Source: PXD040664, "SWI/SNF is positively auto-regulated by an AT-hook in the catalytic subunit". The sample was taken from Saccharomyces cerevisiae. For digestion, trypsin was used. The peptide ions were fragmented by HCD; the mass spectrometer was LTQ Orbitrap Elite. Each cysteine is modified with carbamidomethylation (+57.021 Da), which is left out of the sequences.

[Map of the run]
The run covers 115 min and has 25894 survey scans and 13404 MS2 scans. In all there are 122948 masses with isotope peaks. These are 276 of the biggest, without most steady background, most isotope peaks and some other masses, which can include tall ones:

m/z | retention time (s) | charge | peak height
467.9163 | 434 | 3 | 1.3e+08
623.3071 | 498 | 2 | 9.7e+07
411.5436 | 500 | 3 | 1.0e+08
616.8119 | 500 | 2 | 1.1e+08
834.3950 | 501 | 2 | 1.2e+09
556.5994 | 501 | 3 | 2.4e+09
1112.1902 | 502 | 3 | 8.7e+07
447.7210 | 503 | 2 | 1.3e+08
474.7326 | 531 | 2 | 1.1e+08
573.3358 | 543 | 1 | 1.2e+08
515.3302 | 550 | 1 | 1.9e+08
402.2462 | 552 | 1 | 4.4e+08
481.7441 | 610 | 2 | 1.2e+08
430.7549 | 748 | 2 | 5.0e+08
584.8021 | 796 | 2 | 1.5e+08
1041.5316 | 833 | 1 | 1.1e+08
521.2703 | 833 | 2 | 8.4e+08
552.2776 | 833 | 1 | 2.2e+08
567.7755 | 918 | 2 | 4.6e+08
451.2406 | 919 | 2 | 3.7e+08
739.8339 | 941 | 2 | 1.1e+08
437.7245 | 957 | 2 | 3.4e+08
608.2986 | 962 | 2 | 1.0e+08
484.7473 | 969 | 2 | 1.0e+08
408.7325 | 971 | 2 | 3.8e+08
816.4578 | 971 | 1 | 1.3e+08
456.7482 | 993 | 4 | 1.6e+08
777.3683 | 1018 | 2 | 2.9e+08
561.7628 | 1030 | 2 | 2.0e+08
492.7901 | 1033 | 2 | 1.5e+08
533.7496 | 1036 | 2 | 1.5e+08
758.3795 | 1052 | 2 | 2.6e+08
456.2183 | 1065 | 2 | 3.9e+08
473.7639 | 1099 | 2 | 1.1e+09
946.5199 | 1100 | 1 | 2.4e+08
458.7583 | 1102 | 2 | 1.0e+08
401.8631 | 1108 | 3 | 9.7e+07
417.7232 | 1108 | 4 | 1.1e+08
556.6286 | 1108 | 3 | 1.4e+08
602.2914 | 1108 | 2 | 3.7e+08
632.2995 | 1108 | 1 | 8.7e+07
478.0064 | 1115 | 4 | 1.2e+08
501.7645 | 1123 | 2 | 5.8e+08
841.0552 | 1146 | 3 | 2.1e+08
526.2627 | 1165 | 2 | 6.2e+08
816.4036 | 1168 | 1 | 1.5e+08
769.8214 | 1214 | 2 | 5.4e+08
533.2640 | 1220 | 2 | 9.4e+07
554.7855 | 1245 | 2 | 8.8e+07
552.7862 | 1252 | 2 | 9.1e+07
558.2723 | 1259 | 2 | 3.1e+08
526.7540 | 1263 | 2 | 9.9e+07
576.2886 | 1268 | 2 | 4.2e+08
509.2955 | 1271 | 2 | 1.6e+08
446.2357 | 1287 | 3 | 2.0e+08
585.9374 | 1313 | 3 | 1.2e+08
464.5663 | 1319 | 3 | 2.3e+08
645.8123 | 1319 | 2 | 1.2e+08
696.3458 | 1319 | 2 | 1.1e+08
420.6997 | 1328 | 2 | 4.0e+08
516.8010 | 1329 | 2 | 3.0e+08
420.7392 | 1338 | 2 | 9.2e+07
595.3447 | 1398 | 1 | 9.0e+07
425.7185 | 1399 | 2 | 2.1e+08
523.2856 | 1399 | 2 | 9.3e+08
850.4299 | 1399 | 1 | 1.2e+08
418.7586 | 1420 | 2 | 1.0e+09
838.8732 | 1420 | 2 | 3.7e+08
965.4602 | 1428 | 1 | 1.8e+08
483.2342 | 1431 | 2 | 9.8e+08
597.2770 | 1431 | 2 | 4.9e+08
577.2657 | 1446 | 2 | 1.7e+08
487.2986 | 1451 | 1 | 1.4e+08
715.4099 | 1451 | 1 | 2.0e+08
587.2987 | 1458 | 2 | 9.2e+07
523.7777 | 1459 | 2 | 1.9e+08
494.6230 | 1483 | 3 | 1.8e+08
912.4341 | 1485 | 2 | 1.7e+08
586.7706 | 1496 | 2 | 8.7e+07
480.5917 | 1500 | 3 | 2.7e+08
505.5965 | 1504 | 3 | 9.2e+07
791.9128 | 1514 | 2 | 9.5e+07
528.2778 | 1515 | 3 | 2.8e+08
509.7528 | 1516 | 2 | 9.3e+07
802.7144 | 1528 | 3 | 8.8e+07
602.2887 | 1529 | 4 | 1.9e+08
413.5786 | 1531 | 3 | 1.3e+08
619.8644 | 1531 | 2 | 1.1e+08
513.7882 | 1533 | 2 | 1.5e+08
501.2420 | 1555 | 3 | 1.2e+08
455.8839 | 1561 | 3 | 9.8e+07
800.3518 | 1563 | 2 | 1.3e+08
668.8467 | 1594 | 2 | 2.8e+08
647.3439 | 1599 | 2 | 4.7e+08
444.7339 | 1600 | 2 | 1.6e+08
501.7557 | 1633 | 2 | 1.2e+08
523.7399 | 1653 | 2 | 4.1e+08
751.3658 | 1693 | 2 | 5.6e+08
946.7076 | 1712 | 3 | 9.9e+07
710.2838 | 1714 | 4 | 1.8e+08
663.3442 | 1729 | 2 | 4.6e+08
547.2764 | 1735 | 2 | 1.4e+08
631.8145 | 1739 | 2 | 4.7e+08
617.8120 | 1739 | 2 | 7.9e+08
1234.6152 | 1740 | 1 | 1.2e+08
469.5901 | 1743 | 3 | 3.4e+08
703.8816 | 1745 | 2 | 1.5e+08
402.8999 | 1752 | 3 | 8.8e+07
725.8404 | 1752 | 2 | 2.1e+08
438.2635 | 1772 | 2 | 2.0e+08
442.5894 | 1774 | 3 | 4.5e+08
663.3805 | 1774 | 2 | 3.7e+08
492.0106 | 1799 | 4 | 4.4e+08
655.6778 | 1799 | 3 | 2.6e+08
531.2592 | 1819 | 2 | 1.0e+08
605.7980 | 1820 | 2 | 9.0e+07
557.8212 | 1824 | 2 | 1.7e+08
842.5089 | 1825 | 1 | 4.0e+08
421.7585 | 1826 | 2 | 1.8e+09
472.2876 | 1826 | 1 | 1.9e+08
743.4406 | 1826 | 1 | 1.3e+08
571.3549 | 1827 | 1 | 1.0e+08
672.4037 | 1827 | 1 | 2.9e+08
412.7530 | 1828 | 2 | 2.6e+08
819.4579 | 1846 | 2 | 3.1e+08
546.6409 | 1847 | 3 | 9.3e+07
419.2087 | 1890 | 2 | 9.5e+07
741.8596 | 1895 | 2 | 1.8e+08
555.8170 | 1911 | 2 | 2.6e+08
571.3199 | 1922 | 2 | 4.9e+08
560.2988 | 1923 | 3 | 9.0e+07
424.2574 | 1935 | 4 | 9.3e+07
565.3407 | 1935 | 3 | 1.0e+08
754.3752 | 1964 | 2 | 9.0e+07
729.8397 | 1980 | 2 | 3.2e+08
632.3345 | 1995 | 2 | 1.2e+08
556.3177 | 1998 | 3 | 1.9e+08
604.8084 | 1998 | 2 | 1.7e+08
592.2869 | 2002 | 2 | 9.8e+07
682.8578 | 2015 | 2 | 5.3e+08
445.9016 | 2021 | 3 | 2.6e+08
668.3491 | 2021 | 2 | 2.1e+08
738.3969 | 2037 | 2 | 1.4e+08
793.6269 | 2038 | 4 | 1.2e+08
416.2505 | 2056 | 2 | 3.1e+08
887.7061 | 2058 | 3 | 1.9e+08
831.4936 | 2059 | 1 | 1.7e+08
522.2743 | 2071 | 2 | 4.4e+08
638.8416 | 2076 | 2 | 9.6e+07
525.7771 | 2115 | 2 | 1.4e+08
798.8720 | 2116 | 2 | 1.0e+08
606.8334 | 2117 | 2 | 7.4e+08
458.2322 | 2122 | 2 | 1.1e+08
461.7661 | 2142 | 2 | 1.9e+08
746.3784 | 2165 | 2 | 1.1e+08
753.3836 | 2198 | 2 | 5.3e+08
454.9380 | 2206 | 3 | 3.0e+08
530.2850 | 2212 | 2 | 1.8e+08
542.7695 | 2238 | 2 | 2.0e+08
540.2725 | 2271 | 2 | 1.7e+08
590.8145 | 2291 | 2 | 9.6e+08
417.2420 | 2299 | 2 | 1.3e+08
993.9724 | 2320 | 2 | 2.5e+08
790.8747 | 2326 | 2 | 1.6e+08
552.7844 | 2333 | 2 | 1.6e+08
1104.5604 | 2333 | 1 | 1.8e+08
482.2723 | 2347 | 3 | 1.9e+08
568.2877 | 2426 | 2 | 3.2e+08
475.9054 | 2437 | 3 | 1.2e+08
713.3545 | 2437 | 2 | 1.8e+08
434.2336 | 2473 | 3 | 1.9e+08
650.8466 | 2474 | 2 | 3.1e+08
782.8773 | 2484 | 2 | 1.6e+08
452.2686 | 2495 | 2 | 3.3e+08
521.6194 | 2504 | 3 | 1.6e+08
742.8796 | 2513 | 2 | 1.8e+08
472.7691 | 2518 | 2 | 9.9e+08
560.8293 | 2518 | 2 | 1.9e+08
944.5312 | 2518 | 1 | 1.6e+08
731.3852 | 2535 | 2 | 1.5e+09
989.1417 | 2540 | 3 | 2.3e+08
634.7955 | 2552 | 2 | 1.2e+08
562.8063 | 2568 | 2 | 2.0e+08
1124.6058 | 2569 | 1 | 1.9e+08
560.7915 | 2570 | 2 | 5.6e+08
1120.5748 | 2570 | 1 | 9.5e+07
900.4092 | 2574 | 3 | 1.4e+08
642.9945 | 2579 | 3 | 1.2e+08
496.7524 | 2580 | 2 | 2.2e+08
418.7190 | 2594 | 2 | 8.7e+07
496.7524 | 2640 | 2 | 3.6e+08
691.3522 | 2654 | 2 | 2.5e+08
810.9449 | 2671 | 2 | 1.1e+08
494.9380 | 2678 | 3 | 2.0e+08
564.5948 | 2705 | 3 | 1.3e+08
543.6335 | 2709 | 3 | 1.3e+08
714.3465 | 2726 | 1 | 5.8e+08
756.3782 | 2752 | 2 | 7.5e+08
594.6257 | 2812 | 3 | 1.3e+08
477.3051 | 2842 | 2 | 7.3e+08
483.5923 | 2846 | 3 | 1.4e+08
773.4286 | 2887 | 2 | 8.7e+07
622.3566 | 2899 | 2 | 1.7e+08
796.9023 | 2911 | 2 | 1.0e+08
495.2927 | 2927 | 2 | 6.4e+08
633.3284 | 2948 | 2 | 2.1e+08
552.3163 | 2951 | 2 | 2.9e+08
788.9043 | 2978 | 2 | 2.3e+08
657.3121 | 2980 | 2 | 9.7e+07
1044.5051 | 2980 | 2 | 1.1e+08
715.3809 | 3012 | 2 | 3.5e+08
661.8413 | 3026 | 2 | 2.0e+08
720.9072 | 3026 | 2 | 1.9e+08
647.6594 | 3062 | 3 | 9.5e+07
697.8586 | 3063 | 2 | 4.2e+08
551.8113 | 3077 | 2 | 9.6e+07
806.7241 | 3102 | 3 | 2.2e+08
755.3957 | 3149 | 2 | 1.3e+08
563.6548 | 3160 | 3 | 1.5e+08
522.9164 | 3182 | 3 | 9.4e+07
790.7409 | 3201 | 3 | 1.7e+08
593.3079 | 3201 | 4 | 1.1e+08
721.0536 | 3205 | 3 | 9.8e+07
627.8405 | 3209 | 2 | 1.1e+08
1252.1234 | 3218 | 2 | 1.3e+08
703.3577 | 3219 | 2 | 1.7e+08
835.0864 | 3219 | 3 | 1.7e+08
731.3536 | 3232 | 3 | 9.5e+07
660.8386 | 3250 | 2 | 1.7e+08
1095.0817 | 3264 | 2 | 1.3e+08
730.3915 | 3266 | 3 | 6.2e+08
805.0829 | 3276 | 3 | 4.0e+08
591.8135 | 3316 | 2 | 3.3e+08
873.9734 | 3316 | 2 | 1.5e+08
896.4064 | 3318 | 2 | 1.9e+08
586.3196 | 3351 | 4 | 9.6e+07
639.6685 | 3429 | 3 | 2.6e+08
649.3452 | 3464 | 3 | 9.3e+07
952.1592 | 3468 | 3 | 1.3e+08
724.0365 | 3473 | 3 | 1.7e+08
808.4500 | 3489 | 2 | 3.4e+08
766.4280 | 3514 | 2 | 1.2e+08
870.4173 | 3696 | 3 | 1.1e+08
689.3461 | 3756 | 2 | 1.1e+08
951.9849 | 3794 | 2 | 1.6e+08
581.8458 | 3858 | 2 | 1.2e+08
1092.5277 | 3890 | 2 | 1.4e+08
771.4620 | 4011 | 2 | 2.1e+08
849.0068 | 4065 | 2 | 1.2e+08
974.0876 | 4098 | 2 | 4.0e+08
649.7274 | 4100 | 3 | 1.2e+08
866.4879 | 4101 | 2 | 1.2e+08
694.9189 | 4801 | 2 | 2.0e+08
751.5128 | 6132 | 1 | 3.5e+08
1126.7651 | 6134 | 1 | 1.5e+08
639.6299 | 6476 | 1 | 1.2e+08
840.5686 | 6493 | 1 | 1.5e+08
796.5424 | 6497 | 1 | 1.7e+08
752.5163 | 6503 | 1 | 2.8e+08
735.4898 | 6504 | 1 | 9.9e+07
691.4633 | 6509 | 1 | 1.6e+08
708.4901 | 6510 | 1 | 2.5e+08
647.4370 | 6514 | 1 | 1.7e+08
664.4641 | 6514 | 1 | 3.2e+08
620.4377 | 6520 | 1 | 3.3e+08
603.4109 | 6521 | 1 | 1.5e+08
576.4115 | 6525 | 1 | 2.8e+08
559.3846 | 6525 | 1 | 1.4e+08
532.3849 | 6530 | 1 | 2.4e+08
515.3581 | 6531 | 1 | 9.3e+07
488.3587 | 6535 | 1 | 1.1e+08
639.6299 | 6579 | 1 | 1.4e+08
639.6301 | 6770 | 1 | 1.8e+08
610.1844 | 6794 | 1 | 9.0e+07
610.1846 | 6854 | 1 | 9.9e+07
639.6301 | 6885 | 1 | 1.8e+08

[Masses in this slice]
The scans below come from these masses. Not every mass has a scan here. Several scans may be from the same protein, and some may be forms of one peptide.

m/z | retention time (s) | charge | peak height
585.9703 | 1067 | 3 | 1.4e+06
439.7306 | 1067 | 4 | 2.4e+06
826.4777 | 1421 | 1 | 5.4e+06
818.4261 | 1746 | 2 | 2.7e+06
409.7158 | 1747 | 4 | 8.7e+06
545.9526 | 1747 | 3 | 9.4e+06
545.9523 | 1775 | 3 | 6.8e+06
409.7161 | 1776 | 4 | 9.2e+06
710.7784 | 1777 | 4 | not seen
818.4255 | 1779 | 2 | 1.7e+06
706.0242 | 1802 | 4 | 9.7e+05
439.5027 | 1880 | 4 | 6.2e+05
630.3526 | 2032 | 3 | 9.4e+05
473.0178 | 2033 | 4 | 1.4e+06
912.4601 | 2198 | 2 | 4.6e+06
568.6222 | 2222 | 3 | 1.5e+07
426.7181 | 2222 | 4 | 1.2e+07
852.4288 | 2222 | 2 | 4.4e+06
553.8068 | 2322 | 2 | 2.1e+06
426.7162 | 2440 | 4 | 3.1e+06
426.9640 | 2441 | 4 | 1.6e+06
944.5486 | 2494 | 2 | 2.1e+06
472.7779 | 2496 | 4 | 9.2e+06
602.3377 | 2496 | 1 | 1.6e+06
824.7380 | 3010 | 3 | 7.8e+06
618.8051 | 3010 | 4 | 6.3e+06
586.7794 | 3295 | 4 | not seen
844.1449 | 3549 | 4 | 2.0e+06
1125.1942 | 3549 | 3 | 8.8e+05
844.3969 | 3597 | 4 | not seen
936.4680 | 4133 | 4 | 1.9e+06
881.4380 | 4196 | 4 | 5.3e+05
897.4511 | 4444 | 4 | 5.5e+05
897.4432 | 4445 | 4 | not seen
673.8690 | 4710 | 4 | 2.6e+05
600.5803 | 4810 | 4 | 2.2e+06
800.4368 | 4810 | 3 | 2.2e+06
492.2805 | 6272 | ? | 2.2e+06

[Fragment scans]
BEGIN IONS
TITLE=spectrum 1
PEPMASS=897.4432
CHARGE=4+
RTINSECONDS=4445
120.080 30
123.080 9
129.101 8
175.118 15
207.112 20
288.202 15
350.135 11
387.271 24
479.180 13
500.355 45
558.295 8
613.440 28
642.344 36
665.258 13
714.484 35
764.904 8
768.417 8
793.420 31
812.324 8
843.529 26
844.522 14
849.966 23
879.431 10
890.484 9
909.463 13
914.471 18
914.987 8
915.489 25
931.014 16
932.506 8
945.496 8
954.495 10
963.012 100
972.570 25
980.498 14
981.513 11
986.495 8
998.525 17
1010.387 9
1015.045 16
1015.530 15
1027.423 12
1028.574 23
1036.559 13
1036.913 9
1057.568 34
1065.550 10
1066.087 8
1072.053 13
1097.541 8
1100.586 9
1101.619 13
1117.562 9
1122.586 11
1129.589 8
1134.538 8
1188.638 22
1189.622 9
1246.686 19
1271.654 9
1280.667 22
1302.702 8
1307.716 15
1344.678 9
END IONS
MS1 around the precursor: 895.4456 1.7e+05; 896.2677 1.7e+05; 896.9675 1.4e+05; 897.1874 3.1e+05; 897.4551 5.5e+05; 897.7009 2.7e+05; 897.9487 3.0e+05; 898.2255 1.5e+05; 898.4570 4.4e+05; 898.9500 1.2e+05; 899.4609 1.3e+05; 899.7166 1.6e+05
Sequence: SFDEWFNTPFANTGGQDKIELSEEETLLVIR selected as M+1
Certainty: 90%
Source protein: Transcription regulatory protein SNF2 (SNF2, P22082)
Fragment assignments:
ion	m/z
y1	175.118
y2	288.202
y3	387.271
y4	500.355
y5	613.440
y6	714.484
y7	843.529
y8	972.570
y9	1101.619
y10	1188.638
y18++	1015.045
y19++	1065.550
y20++	1122.586
b3	350.135
b4	479.180
b5	665.258
b6	812.324
b8	1027.423
y23-NH3++	1271.654
b8-NH3	1010.387
a2	207.112
immonium F	120.080

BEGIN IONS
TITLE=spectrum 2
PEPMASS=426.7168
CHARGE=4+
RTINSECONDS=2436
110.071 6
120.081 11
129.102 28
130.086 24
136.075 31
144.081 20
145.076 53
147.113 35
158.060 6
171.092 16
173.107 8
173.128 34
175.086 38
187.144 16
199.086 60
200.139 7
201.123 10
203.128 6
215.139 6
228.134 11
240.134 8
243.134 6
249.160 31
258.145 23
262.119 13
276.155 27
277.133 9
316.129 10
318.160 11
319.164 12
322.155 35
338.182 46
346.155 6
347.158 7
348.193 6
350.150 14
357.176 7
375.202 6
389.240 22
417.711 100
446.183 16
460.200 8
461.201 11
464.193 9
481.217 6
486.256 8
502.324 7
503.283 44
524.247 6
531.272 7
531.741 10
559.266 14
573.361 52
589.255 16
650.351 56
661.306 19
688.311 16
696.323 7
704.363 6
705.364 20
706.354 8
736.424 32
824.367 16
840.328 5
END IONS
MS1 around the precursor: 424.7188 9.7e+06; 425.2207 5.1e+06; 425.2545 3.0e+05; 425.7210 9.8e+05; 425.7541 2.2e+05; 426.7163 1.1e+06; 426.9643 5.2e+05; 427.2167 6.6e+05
Sequence: LSLTLNTHYHADYR
Certainty: 99%
Source protein: Transcription regulatory protein SNF2 (SNF2, P22082)
Fragment assignments:
ion	m/z
y2	338.182
y4	524.247
y5	661.306
y6	824.367
y7++	481.217
y8++	531.741
b2	201.123
a2	173.128
immonium H	110.071
immonium Y	136.075

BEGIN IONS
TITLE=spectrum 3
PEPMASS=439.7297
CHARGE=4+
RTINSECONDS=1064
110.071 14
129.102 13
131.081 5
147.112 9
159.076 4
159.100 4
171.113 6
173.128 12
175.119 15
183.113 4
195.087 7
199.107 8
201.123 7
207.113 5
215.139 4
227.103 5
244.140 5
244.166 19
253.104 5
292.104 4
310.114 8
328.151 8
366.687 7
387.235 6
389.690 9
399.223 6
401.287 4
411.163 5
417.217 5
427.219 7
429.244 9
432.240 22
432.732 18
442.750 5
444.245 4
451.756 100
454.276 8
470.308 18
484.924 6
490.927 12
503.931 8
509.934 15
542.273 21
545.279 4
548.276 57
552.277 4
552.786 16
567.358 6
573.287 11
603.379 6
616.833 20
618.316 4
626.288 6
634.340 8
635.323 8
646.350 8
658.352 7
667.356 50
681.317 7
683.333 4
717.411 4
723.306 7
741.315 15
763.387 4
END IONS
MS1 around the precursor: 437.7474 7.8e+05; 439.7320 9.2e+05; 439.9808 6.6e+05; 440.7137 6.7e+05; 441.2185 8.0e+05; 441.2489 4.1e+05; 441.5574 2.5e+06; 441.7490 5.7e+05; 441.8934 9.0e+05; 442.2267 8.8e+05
Sequence: LDGHTKSDERSELLR
Certainty: 99%
Source protein: Transcription regulatory protein SNF2 (SNF2, P22082)
Fragment assignments:
ion	m/z
y1	175.119
y3	401.287
y6++	387.235
y7++	451.756
y9++	552.786
y10++	616.833
y11++	667.356
y12+++	490.927
y13+++	509.934
y14+++	548.276
y7-H2O++	442.750
y11-H2O++	658.352
a2	201.123
int GH	195.087
int RS	244.140
int DGH	310.114
int DGHT	411.163
immonium H	110.071

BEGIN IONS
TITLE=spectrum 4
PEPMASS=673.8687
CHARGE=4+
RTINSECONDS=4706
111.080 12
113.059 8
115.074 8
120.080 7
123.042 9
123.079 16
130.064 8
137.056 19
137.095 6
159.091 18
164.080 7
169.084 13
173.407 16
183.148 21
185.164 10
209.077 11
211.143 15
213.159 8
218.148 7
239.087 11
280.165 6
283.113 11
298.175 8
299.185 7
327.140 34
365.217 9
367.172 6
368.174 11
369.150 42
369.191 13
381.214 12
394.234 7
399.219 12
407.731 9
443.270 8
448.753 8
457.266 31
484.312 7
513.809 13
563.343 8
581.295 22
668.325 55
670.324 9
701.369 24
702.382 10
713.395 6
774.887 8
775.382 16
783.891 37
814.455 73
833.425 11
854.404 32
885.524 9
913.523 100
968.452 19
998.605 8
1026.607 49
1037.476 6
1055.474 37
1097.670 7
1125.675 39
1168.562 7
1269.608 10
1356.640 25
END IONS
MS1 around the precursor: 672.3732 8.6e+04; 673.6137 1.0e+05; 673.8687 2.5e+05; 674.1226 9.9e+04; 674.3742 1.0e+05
Sequence: NIRGPYLVIVPLSTLSNWSSEFAK selected as M+1
Certainty: 99%
Source protein: Transcription regulatory protein SNF2 (SNF2, P22082)
Fragment assignments:
ion	m/z
y2	218.148
y3	365.217
y5	581.295
y6	668.325
y7	854.404
y8	968.452
y9	1055.474
y10	1168.562
y11	1269.608
y12	1356.640
y14++	783.891
y15++	833.425
b6	701.369
b7	814.455
b7++	407.731
b8	913.523
b8++	457.266
b9	1026.607
b9++	513.809
b10	1125.675
b10++	563.343
y9-H2O	1037.476
y14-H2O++	774.887
y14-NH3++	775.382
b7-NH3++	399.219
b8-NH3++	448.753
a8	885.524
int PL-CO	183.148
int LV-CO	185.164
int PL	211.143
int LV	213.159
int PLS-H2O	280.165
int PLS	298.175
immonium F	120.080
immonium W	159.091

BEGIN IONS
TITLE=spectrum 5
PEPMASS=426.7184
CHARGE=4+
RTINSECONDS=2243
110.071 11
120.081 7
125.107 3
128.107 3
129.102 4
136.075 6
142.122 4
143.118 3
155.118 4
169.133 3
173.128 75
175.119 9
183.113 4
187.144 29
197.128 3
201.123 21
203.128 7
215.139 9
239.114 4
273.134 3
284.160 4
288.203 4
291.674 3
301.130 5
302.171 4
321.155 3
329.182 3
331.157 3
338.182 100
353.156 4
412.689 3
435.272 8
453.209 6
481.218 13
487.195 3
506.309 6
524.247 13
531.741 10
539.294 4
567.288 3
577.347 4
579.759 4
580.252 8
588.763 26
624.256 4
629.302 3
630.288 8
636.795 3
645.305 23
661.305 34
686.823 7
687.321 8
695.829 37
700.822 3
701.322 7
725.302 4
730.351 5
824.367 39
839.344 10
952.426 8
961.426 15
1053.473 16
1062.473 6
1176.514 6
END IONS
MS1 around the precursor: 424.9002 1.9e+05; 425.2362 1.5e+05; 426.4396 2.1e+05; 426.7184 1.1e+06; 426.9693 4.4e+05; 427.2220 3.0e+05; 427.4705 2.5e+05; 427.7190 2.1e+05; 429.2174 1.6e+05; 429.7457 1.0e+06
Same precursor as scan 2, but 3 min earlier. The peaks in common include scan 2's b2, y2, y4, y5, y6, y7++ and y8++.
Sequence: LSLTLNTHYHADYR
Certainty: 99%
Source protein: Transcription regulatory protein SNF2 (SNF2, P22082)
Fragment assignments:
ion	m/z
y1	175.119
y2	338.182
y3	453.209
y4	524.247
y5	661.305
y5++	331.157
y6	824.367
y6++	412.689
y7	961.426
y7++	481.218
y8	1062.473
y8++	531.741
y9	1176.514
y9++	588.763
y10++	645.305
y11++	695.829
b2	201.123
y2-NH3	321.155
y9-H2O++	579.759
y9-NH3++	580.252
y10-NH3++	636.795
y11-H2O++	686.823
y11-NH3++	687.321
b2-H2O	183.113
a2	173.128
int LT-CO	187.144
int LT-H2O	197.128
int LT	215.139
int TH	239.114
int HY-CO	273.134
int SLT-H2O	284.160
int HY	301.130
int SLT	302.171
int TLN	329.182
int NTH	353.156
int YHAD	487.195
immonium H	110.071
immonium Y	136.075

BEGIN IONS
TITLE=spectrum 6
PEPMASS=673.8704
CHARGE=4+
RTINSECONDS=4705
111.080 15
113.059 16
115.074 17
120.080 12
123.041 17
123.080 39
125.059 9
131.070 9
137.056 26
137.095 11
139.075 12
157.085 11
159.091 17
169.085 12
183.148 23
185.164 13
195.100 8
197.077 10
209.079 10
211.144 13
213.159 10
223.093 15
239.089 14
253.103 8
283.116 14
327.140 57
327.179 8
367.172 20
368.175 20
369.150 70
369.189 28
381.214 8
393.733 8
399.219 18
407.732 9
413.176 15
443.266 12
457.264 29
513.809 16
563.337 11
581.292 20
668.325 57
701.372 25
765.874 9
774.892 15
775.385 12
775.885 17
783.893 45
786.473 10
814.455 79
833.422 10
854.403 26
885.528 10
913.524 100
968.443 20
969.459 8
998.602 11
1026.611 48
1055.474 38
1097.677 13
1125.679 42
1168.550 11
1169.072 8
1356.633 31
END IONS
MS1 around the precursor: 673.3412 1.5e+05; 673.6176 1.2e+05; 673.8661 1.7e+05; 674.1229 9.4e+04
Sequence: NIRGPYLVIVPLSTLSNWSSEFAK selected as M+1
Certainty: 99%
Source protein: Transcription regulatory protein SNF2 (SNF2, P22082)
Fragment assignments:
ion	m/z
y5	581.292
y6	668.325
y7	854.403
y8	968.443
y9	1055.474
y10	1168.550
y12	1356.633
y14++	783.893
y15++	833.422
b6	701.372
b7	814.455
b7++	407.732
b8	913.524
b8++	457.264
b9	1026.611
b9++	513.809
b10	1125.679
b10++	563.337
y14-H2O++	774.892
y14-NH3++	775.385
b7-NH3++	399.219
a8	885.528
a10	1097.677
int PL-CO	183.148
int LV-CO	185.164
int PL	211.144
int LV	213.159
immonium F	120.080
immonium W	159.091
y14-NH3++ iso1	775.885

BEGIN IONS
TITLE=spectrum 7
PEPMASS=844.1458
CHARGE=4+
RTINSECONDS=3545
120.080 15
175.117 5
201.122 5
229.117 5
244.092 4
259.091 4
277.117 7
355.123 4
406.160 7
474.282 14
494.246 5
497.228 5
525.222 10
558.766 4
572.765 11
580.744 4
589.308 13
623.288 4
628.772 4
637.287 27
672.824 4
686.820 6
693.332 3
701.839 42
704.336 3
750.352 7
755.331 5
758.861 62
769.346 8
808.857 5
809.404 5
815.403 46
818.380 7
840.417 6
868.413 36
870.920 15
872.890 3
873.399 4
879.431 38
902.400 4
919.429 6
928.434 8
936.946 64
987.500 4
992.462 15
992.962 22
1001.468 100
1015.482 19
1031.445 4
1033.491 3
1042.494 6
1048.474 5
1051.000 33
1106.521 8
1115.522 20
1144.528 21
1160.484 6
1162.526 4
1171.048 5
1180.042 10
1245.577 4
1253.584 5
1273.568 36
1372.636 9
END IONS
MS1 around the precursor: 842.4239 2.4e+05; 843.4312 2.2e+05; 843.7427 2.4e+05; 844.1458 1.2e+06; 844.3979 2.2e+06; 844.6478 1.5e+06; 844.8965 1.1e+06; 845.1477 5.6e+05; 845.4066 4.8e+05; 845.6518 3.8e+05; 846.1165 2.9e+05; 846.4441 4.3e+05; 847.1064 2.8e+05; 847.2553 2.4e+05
Sequence: ICNHPFVFEEVEDQINPTRETNDDIWR
Certainty: 99%
Source protein: Transcription regulatory protein SNF2 (SNF2, P22082)
Fragment assignments:
ion	m/z
y1	175.117
y3	474.282
y4	589.308
y5	704.336
y6	818.380
y7	919.429
y8	1048.474
y11++	701.839
y12++	758.861
y13++	815.403
y14++	879.431
y15++	936.946
y16++	1001.468
y17++	1051.000
y18++	1115.522
y19++	1180.042
y20++	1253.584
b4	525.222
b6	769.346
b7	868.413
b8	1015.482
b9	1144.528
b9++	572.765
b10	1273.568
b10++	637.287
b11	1372.636
b11++	686.820
b13++	808.857
b14++	872.890
y7-NH3	902.400
y8-NH3	1031.445
y11-NH3++	693.332
y12-NH3++	750.352
y14-NH3++	870.920
y15-NH3++	928.434
y16-H2O++	992.462
y16-NH3++	992.962
y17-NH3++	1042.494
y18-H2O++	1106.521
y19-H2O++	1171.048
b10-NH3++	628.772
a4	497.228
a7	840.417
a10	1245.577
int EV-CO	201.122
int EV	229.117
int DQ	244.092
int EE	259.091
int FE	277.117
int FEE	406.160
immonium F	120.080
b14++ iso1	873.399

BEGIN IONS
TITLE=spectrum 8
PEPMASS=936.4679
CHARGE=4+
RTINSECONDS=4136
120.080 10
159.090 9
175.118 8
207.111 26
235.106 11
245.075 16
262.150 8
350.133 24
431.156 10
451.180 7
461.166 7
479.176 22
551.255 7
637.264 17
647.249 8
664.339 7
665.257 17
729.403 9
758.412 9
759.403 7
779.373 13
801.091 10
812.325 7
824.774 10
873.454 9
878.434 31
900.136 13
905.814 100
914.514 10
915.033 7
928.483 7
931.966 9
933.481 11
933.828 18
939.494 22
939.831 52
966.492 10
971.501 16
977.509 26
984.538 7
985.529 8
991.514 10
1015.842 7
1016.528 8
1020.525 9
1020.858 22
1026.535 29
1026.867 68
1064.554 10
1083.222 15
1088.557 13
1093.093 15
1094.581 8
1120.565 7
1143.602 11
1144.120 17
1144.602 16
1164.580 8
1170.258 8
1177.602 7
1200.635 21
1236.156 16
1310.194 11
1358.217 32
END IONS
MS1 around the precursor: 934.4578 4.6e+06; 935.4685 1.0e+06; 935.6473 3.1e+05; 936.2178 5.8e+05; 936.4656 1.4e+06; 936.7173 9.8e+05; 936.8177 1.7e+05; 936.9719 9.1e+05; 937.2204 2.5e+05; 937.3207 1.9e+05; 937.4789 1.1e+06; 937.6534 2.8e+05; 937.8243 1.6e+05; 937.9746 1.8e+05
Sequence: SFDEWFNTPFANTGGQDKIELSEEETLLVIRR selected as M+1
Certainty: 80%
Alternatives: SFDEWFN(+0.98)TPFANTGGQDKIELSEEETLLVIRR (prob. 5%)
Source protein: Transcription regulatory protein SNF2 (SNF2, P22082)
Fragment assignments, taking the likeliest candidate:
ion	m/z
y1	175.118
y19++	1093.093
y20++	1143.602
y21++	1200.635
y22++	1236.156
y23+++	873.454
y24++	1358.217
y24+++	905.814
y25+++	939.494
y26+++	977.509
y27+++	1026.535
y28+++	1088.557
b2	235.106
b3	350.133
b4	479.176
b5	665.257
b6	812.325
b4-H2O	461.166
b5-H2O	647.249
a2	207.111
a4	451.180
a5	637.264
parent-NH3++++	931.966
int DE	245.075
int DEW	431.156
immonium F	120.080
immonium W	159.090
y25+++ iso1	939.831
y27+++ iso1	1026.867

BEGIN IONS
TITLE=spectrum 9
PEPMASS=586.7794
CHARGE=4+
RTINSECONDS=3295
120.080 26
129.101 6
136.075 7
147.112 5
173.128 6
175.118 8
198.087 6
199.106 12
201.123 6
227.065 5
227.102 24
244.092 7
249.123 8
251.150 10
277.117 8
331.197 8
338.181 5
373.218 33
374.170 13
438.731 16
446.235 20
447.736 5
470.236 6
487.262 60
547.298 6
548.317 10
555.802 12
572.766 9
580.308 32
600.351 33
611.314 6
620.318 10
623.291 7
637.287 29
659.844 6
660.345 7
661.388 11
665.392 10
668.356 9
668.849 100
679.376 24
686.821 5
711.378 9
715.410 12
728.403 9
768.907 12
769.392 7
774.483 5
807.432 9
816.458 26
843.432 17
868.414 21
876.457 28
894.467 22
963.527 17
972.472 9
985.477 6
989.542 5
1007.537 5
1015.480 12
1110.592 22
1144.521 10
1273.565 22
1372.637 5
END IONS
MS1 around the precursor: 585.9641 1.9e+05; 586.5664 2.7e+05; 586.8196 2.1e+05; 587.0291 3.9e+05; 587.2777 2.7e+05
Relative to scan 7, the neutral mass is about 1029.47 Da lighter. Recurring here: scan 7's b8, b9, b9++, b10, b10++, b11, b11++ and y1.
Sequence: ICNHPFVFEEVEDQINPTR
Certainty: 99%
Source protein: Transcription regulatory protein SNF2 (SNF2, P22082)
Fragment assignments:
ion	m/z
y1	175.118
y3	373.218
y4	487.262
y5	600.351
y6	728.403
y7	843.432
y8	972.472
b7	868.414
b8	1015.480
b9	1144.521
b9++	572.766
b10	1273.565
b10++	637.287
b11	1372.637
b11++	686.821
y4-NH3	470.236
y6-NH3	711.378
immonium F	120.080

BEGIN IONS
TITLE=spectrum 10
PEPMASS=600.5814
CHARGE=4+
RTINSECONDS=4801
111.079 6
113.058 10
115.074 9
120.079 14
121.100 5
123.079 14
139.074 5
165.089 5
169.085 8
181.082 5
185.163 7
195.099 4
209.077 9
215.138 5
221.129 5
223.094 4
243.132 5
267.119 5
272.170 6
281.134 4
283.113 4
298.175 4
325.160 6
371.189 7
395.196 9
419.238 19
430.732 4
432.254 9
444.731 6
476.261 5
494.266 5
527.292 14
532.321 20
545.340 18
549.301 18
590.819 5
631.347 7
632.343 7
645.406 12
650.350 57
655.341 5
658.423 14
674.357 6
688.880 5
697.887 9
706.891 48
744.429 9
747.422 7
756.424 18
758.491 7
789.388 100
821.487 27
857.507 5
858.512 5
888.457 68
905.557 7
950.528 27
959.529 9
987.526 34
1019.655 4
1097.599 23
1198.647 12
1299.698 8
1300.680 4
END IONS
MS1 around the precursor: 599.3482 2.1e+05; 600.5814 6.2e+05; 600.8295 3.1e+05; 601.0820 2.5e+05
Sequence: IRAGEFDVVLTTFEYIIKER
Certainty: 99%
Source protein: Transcription regulatory protein SNF2 (SNF2, P22082)
Fragment assignments:
ion	m/z
y3	432.254
y4	545.340
y5	658.423
y6	821.487
y7	950.528
y8	1097.599
y8++	549.301
y9	1198.647
y10	1299.698
y10++	650.350
y11++	706.891
y12++	756.424
b5	527.292
b6	674.357
b7	789.388
b7++	395.196
b8	888.457
b8++	444.731
b9	987.526
b9++	494.266
y9-H2O++	590.819
y11-H2O++	697.887
y12-H2O++	747.422
a9	959.529
int LT	215.138
immonium F	120.079

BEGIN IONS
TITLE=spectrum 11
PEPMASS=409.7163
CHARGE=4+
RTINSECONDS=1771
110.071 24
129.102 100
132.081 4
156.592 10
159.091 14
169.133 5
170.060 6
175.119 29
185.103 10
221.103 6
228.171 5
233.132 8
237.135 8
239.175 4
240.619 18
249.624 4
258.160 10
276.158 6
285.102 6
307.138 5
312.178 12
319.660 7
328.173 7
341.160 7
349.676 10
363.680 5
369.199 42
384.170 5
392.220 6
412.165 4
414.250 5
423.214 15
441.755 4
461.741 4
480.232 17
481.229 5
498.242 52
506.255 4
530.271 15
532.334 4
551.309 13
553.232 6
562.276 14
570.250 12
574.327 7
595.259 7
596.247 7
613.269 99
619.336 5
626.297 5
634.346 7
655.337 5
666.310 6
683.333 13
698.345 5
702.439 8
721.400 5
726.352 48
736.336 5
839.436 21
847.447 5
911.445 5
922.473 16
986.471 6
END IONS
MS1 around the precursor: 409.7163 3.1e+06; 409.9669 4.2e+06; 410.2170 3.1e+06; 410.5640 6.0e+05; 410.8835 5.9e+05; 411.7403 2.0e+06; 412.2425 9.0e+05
Sequence: VKWVHM(+15.99)IIDEGHR
Certainty: 98%
Source protein: Transcription regulatory protein SNF2 (SNF2, P22082)
Fragment assignments:
ion	m/z
y1	175.119
y2	312.178
y2++	156.592
y3	369.199
y3++	185.103
y4	498.242
y4++	249.624
y5	613.269
y5++	307.138
y6	726.352
y6++	363.680
y7	839.436
y8	986.471
b2	228.171
b3	414.250
y4-H2O	480.232
y4-H2O++	240.619
y5-H2O	595.259
y5-NH3	596.247
y8-CH4SO	922.473
int VH	237.135
int HM(+15.99)	285.102
int VHM(+15.99)	384.170
int WVH	423.214
int KWVH	551.309
int WVHM(+15.99)	570.250
immonium H	110.071
immonium W	159.091

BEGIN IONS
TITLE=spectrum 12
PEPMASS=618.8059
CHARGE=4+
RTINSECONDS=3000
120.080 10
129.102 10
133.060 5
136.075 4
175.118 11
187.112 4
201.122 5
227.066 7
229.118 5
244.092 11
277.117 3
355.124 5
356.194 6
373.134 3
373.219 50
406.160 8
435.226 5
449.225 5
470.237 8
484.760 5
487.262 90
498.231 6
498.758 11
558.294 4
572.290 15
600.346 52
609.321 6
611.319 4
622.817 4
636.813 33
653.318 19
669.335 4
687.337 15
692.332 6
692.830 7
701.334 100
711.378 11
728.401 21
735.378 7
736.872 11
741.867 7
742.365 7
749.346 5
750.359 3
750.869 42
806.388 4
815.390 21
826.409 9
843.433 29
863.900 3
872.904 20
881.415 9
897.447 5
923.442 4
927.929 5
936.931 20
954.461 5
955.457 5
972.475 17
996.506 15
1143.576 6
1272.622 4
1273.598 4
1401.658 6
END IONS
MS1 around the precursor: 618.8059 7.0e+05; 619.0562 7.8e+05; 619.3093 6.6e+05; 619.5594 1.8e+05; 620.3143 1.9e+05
Compared with scan 9, the neutral mass is about 128.11 Da heavier. The peaks in common include scan 9's y1, y3, y4, y5, y6, y7 and y8. Shifted by that mass, divided by the ion's charge: scan 9's b7 to 996.506 (b8 here), b8 to 1143.576 (b9 here), b9 to 1272.622 (b10 here), b9++ to 636.813 (b10++ here), b10 to 1401.658 (b11 here).
Sequence: KICNHPFVFEEVEDQINPTR
Certainty: 99%
Source protein: Transcription regulatory protein SNF2 (SNF2, P22082)
Fragment assignments:
ion	m/z
y1	175.118
y3	373.219
y3++	187.112
y4	487.262
y5	600.346
y6	728.401
y7	843.433
y8	972.475
b5	653.318
b7	897.447
b7++	449.225
b8	996.506
b8++	498.758
b9	1143.576
b9++	572.290
b10	1272.622
b10++	636.813
b11	1401.658
b11++	701.334
b12++	750.869
b13++	815.390
b14++	872.904
b15++	936.931
y3-NH3	356.194
y4-NH3	470.237
y6-NH3	711.378
y7-NH3	826.409
y8-H2O	954.461
b11-H2O++	692.332
b12-H2O++	741.867
b13-H2O++	806.388
b14-H2O++	863.900
b15-H2O++	927.929
int EV-CO	201.122
int EV	229.118
int DQ	244.092
int FE	277.117
int EDQ-H2O	355.124
int EDQ	373.134
int FEE	406.160
int PFVFEE	749.346
immonium F	120.080
b11-H2O++ iso1	692.830
b12-H2O++ iso1	742.365
y8-H2O iso1	955.457

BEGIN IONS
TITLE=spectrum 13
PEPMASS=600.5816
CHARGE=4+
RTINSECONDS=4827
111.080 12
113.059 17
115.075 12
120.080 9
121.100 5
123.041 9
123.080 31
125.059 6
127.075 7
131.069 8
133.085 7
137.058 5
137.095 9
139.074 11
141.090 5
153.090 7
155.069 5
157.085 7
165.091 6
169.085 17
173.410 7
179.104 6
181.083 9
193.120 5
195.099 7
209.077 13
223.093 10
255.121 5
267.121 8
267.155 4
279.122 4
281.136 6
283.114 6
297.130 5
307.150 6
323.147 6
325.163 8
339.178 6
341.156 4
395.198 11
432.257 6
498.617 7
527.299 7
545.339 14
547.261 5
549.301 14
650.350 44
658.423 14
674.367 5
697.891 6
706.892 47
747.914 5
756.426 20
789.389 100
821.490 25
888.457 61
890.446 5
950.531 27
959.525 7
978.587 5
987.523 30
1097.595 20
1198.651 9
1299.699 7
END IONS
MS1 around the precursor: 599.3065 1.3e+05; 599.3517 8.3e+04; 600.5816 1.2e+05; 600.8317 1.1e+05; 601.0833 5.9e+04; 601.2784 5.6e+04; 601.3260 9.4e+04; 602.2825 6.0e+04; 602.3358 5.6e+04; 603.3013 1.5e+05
Same precursor as scan 10 and at about the same time. Recurring here: scan 10's y7, y8, y8++, y9, y10, y10++, y11++ and y12++.
Sequence: IRAGEFDVVLTTFEYIIKER
Certainty: 99%
Source protein: Transcription regulatory protein SNF2 (SNF2, P22082)
Fragment assignments:
ion	m/z
y3	432.257
y4	545.339
y5	658.423
y6	821.490
y7	950.531
y8	1097.595
y8++	549.301
y9	1198.651
y10	1299.699
y10++	650.350
y11++	706.892
y12++	756.426
b5	527.299
b6	674.367
b7	789.389
b7++	395.198
b8	888.457
b9	987.523
y11-H2O++	697.891
y12-NH3++	747.914
a9	959.525
immonium F	120.080

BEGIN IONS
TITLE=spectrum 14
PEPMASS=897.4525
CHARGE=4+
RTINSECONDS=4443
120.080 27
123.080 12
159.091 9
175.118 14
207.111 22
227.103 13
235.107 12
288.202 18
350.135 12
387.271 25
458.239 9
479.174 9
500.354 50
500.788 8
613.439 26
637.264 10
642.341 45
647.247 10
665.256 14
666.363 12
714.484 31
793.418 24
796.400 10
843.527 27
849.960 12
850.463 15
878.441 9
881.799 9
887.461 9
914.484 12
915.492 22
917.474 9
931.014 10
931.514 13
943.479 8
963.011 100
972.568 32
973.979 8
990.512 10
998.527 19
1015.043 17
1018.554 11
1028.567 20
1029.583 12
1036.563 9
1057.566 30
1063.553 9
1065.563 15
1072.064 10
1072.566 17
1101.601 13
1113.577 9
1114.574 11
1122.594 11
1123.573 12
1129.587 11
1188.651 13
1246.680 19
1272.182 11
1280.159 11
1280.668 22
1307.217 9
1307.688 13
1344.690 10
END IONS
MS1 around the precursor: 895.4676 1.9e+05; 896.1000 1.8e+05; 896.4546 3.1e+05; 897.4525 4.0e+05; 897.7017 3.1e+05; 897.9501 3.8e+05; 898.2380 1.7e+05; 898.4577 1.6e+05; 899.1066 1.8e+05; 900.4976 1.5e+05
Sequence: SFDEWFNTPFANTGGQDKIELSEEETLLVIR selected as M+1
Certainty: 80%
Alternatives: SFDEWFN(+0.98)TPFANTGGQDKIELSEEETLLVIR (prob. 10%)
Source protein: Transcription regulatory protein SNF2 (SNF2, P22082)
Fragment assignments, taking the likeliest candidate:
ion	m/z
y1	175.118
y2	288.202
y3	387.271
y4	500.354
y5	613.439
y6	714.484
y7	843.527
y8	972.568
y9	1101.601
y10	1188.651
y18++	1015.043
y19++	1065.563
y20++	1122.594
y23++	1280.159
y24+++	887.461
b2	235.107
b3	350.135
b4	479.174
b5	665.256
y20-H2O++	1113.577
b5-H2O	647.247
a2	207.111
a5	637.264
immonium F	120.080
immonium W	159.091
y23++ iso1	1280.668

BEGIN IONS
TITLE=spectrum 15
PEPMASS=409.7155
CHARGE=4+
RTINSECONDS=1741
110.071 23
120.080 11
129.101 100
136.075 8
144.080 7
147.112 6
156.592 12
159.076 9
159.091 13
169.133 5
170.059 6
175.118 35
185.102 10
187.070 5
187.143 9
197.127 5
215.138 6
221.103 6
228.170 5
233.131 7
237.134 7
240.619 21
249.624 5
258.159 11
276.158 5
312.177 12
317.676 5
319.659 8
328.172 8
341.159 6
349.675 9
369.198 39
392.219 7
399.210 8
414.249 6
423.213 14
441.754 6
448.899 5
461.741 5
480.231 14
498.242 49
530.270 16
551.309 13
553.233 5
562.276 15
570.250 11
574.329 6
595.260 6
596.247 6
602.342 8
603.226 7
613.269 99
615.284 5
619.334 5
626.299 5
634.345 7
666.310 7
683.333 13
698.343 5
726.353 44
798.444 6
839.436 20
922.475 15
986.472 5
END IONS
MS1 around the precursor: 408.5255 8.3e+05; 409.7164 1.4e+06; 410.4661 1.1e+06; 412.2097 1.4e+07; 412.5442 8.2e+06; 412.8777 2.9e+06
The same precursor as scan 11. The peaks in common include that scan's y3, y3++, y4, y4++, y5, y6, y7 and y8.
Sequence: VKWVHM(+15.99)IIDEGHR
Certainty: 98%
Source protein: Transcription regulatory protein SNF2 (SNF2, P22082)
Fragment assignments:
ion	m/z
y1	175.118
y2	312.177
y2++	156.592
y3	369.198
y3++	185.102
y4	498.242
y4++	249.624
y5	613.269
y6	726.353
y7	839.436
y8	986.472
y9++	562.276
b2	228.170
b3	414.249
b6++	399.210
y4-H2O	480.231
y4-H2O++	240.619
y5-H2O	595.260
y5-NH3	596.247
y8-CH4SO	922.475
y9-CH4SO++	530.270
int EG-CO	159.076
int EG	187.070
int VH	237.134
int WVH	423.213
int KWVH	551.309
int WVHM(+15.99)	570.250
immonium H	110.071
immonium W	159.091

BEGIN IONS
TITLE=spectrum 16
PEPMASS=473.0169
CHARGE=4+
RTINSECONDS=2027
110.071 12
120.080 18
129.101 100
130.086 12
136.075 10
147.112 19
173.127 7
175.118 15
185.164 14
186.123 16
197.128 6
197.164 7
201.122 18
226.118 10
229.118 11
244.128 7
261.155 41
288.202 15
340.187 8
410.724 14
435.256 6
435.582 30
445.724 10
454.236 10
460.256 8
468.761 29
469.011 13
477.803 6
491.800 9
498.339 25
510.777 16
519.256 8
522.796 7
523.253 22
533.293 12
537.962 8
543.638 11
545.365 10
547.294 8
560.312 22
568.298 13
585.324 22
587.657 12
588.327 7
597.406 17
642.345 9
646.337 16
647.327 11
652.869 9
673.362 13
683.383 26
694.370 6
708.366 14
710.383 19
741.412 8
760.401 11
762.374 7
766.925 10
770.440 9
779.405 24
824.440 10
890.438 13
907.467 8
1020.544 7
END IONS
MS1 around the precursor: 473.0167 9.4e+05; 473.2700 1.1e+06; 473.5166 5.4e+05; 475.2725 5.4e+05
Sequence: KLDIDGKVIQAGKFDNK
Certainty: 99%
Source protein: Transcription regulatory protein SNF2 (SNF2, P22082) (or a close relative)
Fragment assignments:
ion	m/z
y1	147.112
y2	261.155
y4	523.253
y6	708.366
y7	779.405
y8	907.467
y8++	454.236
y9	1020.544
y9++	510.777
y10++	560.312
y12++	652.869
y12+++	435.582
y13++	710.383
y14++	766.925
y15++	824.440
y16+++	587.657
b5	585.324
b6	642.345
b7	770.440
b8++	435.256
b9++	491.800
b15+++	543.638
y1-H2O	129.101
y1-NH3	130.086
y2-NH3	244.128
y7-NH3	762.374
y8-NH3	890.438
y8-NH3++	445.724
b3-NH3	340.187
b5-NH3	568.298
parent-NH3++++	468.761
int GK	186.123
int LD-CO	201.122
int LD	229.118
immonium F	120.080
parent-NH3++++ iso1	469.011

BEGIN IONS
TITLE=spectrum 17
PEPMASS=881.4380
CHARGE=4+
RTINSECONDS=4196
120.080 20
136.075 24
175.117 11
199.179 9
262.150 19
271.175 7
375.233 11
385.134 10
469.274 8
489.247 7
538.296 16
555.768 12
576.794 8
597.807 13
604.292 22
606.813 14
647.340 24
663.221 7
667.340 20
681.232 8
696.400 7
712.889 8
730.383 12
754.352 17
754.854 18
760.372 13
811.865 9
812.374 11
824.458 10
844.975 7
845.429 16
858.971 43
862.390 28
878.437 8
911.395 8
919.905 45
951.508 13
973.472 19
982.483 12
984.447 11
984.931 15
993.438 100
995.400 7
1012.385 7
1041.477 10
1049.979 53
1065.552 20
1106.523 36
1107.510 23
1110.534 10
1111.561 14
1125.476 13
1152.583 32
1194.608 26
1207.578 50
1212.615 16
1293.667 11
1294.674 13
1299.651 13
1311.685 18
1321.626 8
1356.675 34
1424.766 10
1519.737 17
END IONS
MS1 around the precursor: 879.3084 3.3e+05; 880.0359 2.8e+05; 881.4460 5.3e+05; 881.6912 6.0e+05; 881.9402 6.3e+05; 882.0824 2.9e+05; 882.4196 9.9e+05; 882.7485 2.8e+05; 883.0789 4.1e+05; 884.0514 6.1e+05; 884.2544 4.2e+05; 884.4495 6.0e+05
Sequence: AGGLGLNLQTADTVIIFDTDWNPHQDLQAQDR
Certainty: 99%
Source protein: Transcription regulatory protein SNF2 (SNF2, P22082) (or a close relative)
Fragment assignments:
ion	m/z
y1	175.117
y4	489.247
y6	730.383
y8	973.472
y9	1110.534
y9++	555.768
y10	1207.578
y10++	604.292
y11	1321.626
y12++	754.352
y13++	811.865
y14++	862.390
y15++	919.905
y16++	993.438
y17++	1049.979
y18++	1106.523
b6	469.274
b8	696.400
b9	824.458
b12	1111.561
b13	1212.615
b14	1311.685
b15	1424.766
y15-NH3++	911.395
y16-NH3++	984.931
y17-NH3++	1041.477
b13-H2O	1194.608
b14-H2O	1293.667
b14-NH3	1294.674
immonium F	120.080
y12++ iso1	754.854
y13++ iso1	812.374

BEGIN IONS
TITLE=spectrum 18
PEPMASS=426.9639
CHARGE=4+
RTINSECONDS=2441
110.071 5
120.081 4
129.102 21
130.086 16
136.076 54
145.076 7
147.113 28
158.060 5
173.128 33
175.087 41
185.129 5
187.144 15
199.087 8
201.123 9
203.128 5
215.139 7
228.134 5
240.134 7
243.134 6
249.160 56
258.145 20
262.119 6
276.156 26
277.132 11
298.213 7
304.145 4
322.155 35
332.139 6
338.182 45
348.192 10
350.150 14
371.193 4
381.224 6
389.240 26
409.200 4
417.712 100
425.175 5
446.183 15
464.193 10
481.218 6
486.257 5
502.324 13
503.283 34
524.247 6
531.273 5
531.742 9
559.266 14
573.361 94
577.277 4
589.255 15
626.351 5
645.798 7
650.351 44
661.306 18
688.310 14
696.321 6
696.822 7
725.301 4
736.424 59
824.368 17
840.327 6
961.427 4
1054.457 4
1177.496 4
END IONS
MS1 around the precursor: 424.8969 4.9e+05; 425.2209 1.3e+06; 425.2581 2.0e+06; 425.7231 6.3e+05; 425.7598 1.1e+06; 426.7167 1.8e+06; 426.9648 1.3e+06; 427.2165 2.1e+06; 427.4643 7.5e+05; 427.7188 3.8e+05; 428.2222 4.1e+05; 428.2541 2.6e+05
Against scan 5, the neutral mass is about 0.98 Da heavier. Recurring here: that scan's b2, y2, y4, y5, y6, y7, y7++ and y8++. Moved by the same mass, divided by the ion's charge: that scan's y9 to 1177.496, y9++ to 589.255, y10++ to 645.798, y11++ to 696.321.
Sequence: LSLTLN(+0.98)THYHADYR
Certainty: 99%
Source protein: Transcription regulatory protein SNF2 (SNF2, P22082)
Fragment assignments:
ion	m/z
y2	338.182
y4	524.247
y5	661.306
y6	824.368
y7	961.427
y7++	481.218
y8++	531.742
y9	1177.496
y9++	589.255
y10++	645.798
y11++	696.321
b2	201.123
y5-H2O++	322.155
a2	173.128
immonium H	110.071
immonium Y	136.076
y11++ iso1	696.822

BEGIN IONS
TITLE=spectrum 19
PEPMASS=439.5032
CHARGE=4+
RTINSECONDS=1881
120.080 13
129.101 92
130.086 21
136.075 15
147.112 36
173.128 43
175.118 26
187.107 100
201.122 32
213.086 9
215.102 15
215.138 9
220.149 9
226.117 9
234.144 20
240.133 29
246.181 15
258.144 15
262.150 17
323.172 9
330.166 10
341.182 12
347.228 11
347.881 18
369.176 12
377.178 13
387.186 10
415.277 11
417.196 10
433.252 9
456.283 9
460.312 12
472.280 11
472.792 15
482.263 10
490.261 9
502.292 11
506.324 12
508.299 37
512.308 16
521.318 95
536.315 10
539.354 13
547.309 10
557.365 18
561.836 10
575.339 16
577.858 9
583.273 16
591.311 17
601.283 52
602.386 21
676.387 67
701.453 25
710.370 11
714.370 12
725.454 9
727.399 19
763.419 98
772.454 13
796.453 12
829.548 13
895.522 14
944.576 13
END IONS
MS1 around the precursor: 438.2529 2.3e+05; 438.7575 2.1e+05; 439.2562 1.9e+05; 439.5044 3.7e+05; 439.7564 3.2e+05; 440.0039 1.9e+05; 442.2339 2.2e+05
Sequence: DVEKELPDKVEKVVK
Certainty: 99%
Source protein: Transcription regulatory protein SNF2 (SNF2, P22082)
Fragment assignments:
ion	m/z
y1	147.112
y2	246.181
y3++	173.128
y5	602.386
y6	701.453
y7	829.548
y7++	415.277
y8	944.576
y8++	472.792
y9++	521.318
y9+++	347.881
y10++	577.858
b2	215.102
b5	601.283
b6	714.370
y1-H2O	129.101
y1-NH3	130.086
y9-H2O++	512.308
b5-H2O	583.273
a2	187.107
int PDK	341.182
int EKE-H2O	369.176
int EKE	387.186
int VEKV	456.283

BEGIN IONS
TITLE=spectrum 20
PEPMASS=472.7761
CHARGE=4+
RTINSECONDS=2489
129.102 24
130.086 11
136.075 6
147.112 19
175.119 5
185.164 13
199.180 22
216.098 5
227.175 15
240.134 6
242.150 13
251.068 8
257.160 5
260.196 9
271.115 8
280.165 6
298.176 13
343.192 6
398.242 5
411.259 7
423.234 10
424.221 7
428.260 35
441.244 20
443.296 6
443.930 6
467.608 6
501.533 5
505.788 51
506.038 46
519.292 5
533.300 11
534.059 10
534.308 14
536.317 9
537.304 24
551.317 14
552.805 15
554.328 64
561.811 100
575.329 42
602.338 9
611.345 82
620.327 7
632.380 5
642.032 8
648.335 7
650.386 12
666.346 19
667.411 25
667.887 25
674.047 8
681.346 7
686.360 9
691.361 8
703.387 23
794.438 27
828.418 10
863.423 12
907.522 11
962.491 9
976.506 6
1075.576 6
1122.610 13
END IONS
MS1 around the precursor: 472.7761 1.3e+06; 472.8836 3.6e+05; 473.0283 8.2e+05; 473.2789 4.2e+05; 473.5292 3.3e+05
Sequence: KQPSILVGGTLKDYQIK
Certainty: 99%
Source protein: Transcription regulatory protein SNF2 (SNF2, P22082)
Fragment assignments:
ion	m/z
y1	147.112
y2	260.196
y4	551.317
y5	666.346
y6	794.438
y7	907.522
y9++	533.300
y10	1122.610
y10++	561.811
y11++	611.345
y12++	667.887
b2	257.160
b4	441.244
b5	554.328
b6	667.411
y1-H2O	129.102
y1-NH3	130.086
y5-H2O	648.335
y10-H2O++	552.805
y11-H2O++	602.338
b2-NH3	240.134
b4-H2O	423.234
b4-NH3	424.221
b5-H2O	536.317
b5-NH3	537.304
b6-NH3	650.386
int IL-CO	199.180
int GGT	216.098
int IL	227.175
int QI	242.150
int PSI-H2O	280.165
int PSI	298.176
int PSIL	411.259
immonium Y	136.075

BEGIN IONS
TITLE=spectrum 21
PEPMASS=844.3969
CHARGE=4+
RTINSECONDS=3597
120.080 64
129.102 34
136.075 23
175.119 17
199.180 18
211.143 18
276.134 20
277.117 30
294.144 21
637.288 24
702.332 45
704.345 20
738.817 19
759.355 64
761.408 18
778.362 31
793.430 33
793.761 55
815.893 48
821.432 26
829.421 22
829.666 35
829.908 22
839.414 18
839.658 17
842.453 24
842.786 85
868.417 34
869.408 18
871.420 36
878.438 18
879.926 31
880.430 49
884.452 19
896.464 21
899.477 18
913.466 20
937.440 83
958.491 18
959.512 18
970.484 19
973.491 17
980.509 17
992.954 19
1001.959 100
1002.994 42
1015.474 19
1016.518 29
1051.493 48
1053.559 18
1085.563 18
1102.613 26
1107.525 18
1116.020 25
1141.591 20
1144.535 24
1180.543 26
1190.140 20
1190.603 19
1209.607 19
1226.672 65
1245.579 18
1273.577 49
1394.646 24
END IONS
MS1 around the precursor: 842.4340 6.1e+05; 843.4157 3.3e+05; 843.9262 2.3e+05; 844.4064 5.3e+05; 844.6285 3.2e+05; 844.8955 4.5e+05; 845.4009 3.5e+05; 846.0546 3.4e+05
Against scan 7, the neutral mass is about 1.00 Da heavier. The peaks in common include that scan's b7, b8, b9, b10, b10++, y1 and y5. Moved by the same mass, divided by the ion's charge: that scan's y11++ to 702.332, y12++ to 759.355, y13++ to 815.893, y14++ to 879.926, y15++ to 937.440.
Sequence: ICNHPFVFEEVEDQINPTRETN(+0.98)DDIWR
Certainty: 90%
Source protein: Transcription regulatory protein SNF2 (SNF2, P22082)
Fragment assignments:
ion	m/z
y1	175.119
y5	704.345
y11++	702.332
y12++	759.355
y13++	815.893
y14++	879.926
y15++	937.440
y16++	1001.959
y17++	1051.493
y18++	1116.020
y19++	1180.543
y21+++	869.408
b7	868.417
b8	1015.474
b9	1144.535
b10	1273.577
b10++	637.288
y14-NH3++	871.420
y16-H2O++	992.954
y20-NH3++	1245.579
int FE	277.117
immonium F	120.080
y14++ iso1	880.430

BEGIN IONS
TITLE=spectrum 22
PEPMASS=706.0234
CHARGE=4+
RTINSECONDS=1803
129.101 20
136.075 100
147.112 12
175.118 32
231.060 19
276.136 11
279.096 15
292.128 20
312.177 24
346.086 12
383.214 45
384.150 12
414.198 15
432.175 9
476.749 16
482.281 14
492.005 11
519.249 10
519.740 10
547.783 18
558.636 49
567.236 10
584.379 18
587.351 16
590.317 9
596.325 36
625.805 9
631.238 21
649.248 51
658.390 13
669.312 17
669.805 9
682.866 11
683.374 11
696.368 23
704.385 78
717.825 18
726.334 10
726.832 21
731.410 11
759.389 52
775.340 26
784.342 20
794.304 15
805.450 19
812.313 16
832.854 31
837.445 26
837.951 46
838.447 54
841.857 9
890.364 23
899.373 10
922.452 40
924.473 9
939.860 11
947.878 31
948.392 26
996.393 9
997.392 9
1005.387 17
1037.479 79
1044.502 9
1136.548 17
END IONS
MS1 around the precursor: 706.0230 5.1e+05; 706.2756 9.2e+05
Sequence: M(+15.99)KDEEYDDDDDN(-17.03)SNVDYYNVAHR
Certainty: 70%
Source protein: Transcription regulatory protein SNF2 (SNF2, P22082), if the peptide is right
Fragment assignments:
ion	m/z
y1	175.118
y2	312.177
y3	383.214
y4	482.281
y5	596.325
y6	759.389
y7	922.452
y8	1037.479
y8++	519.249
y9	1136.548
y10++	625.805
y11++	669.312
y12++	717.825
y13++	775.340
y14++	832.854
y15++	890.364
y16++	947.878
y17++	1005.387
b2	276.136
b5	649.248
b6	812.313
y17-H2O++	996.393
b5-H2O	631.238
b6-H2O	794.304
int DD	231.060
int YD	279.096
int DDD	346.086
immonium Y	136.075

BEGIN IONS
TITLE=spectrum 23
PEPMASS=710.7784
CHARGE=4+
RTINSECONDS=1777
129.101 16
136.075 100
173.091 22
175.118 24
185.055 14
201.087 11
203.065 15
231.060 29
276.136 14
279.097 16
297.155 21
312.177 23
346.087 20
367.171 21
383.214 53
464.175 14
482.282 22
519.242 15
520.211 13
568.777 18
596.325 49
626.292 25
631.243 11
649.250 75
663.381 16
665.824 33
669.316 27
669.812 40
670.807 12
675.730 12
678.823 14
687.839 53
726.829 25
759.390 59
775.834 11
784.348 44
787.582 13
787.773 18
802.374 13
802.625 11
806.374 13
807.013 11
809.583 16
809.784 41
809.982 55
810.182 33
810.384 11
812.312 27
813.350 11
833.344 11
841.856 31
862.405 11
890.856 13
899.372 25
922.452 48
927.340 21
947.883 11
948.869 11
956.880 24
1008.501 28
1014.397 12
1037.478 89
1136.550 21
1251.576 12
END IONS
Sequence: M(+15.99)KDEEYDDDDDNSN(+0.98)VDYYNVAHR selected as M+1
Certainty: 85%
Source protein: Transcription regulatory protein SNF2 (SNF2, P22082)
Fragment assignments:
ion	m/z
y1	175.118
y2	312.177
y3	383.214
y4	482.282
y5	596.325
y6	759.390
y7	922.452
y8	1037.478
y8++	519.242
y9	1136.550
y9++	568.777
y10	1251.576
y10++	626.292
y11++	669.812
y12++	726.829
y13++	784.348
y14++	841.856
y15++	899.372
y16++	956.880
y17++	1014.397
b2	276.136
b4	520.211
b5	649.250
b6	812.312
b7	927.340
b7++	464.175
y13-NH3++	775.834
y14-NH3++	833.344
y15-NH3++	890.856
y16-H2O++	947.883
b5-H2O	631.243
int SN(+0.98)-H2O	185.055
int SN(+0.98)	203.065
int DD	231.060
int YD	279.097
int DDD	346.087
immonium Y	136.075

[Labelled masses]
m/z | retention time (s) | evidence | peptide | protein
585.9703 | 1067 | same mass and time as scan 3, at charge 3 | LDGHTKSDERSELLR | SNF2
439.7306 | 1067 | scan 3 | LDGHTKSDERSELLR | SNF2
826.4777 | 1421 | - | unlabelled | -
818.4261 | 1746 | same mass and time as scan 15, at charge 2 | VKWVHM(+15.99)IIDEGHR | SNF2
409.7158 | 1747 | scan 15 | VKWVHM(+15.99)IIDEGHR | SNF2
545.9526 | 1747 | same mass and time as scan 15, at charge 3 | VKWVHM(+15.99)IIDEGHR | SNF2
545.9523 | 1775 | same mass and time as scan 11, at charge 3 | VKWVHM(+15.99)IIDEGHR | SNF2
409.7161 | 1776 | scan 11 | VKWVHM(+15.99)IIDEGHR | SNF2
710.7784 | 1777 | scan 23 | M(+15.99)KDEEYDDDDDNSN(+0.98)VDYYNVAHR selected as M+1 | SNF2
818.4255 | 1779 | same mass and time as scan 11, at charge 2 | VKWVHM(+15.99)IIDEGHR | SNF2
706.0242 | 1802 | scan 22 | M(+15.99)KDEEYDDDDDN(-17.03)SNVDYYNVAHR (uncertain) | SNF2, if the peptide is right
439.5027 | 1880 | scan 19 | DVEKELPDKVEKVVK | SNF2
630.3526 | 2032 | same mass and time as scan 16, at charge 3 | KLDIDGKVIQAGKFDNK | SNF2 (or a close relative)
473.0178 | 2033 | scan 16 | KLDIDGKVIQAGKFDNK | SNF2 (or a close relative)
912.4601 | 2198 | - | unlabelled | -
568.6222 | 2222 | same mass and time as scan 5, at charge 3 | LSLTLNTHYHADYR | SNF2
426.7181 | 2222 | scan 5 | LSLTLNTHYHADYR | SNF2
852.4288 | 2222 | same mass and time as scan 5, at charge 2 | LSLTLNTHYHADYR | SNF2
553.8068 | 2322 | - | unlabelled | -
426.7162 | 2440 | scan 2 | LSLTLNTHYHADYR | SNF2
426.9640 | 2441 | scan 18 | LSLTLN(+0.98)THYHADYR | SNF2
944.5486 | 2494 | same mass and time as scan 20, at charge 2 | KQPSILVGGTLKDYQIK | SNF2
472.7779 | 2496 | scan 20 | KQPSILVGGTLKDYQIK | SNF2
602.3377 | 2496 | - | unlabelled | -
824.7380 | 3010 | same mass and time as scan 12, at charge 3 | KICNHPFVFEEVEDQINPTR | SNF2
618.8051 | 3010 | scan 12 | KICNHPFVFEEVEDQINPTR | SNF2
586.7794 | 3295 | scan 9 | ICNHPFVFEEVEDQINPTR | SNF2
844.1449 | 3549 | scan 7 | ICNHPFVFEEVEDQINPTRETNDDIWR | SNF2
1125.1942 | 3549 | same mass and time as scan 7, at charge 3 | ICNHPFVFEEVEDQINPTRETNDDIWR | SNF2
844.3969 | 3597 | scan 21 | ICNHPFVFEEVEDQINPTRETN(+0.98)DDIWR | SNF2
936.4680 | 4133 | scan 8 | SFDEWFNTPFANTGGQDKIELSEEETLLVIRR selected as M+1 (uncertain) | SNF2
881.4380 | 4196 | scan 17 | AGGLGLNLQTADTVIIFDTDWNPHQDLQAQDR | SNF2 (or a close relative)
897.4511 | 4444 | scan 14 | SFDEWFNTPFANTGGQDKIELSEEETLLVIR selected as M+1 (uncertain) | SNF2
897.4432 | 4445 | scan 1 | SFDEWFNTPFANTGGQDKIELSEEETLLVIR selected as M+1 | SNF2
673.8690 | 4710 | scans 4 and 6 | NIRGPYLVIVPLSTLSNWSSEFAK selected as M+1 | SNF2
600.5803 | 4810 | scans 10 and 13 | IRAGEFDVVLTTFEYIIKER | SNF2
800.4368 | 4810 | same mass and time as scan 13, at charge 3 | IRAGEFDVVLTTFEYIIKER | SNF2
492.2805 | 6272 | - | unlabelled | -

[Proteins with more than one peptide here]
- Scans 1, 2, 3, 4, 5, 6, 7, 8, 9, 10, 11, 12, 13, 14, 15, 16, 17, 18, 19, 20, 21 and 23: 15 peptides of Transcription regulatory protein SNF2 (SNF2, P22082). These scans cover residues 728-750, 757-773, 814-837, 861-880, 886-898, 906-919, 951-982, 998-1012, 1057-1084, 1133-1147, 1165-1196 and 1228-1244 of its 1703 residues. 2 of the peptides could also come from a close relative. Scan 22 may belong here too.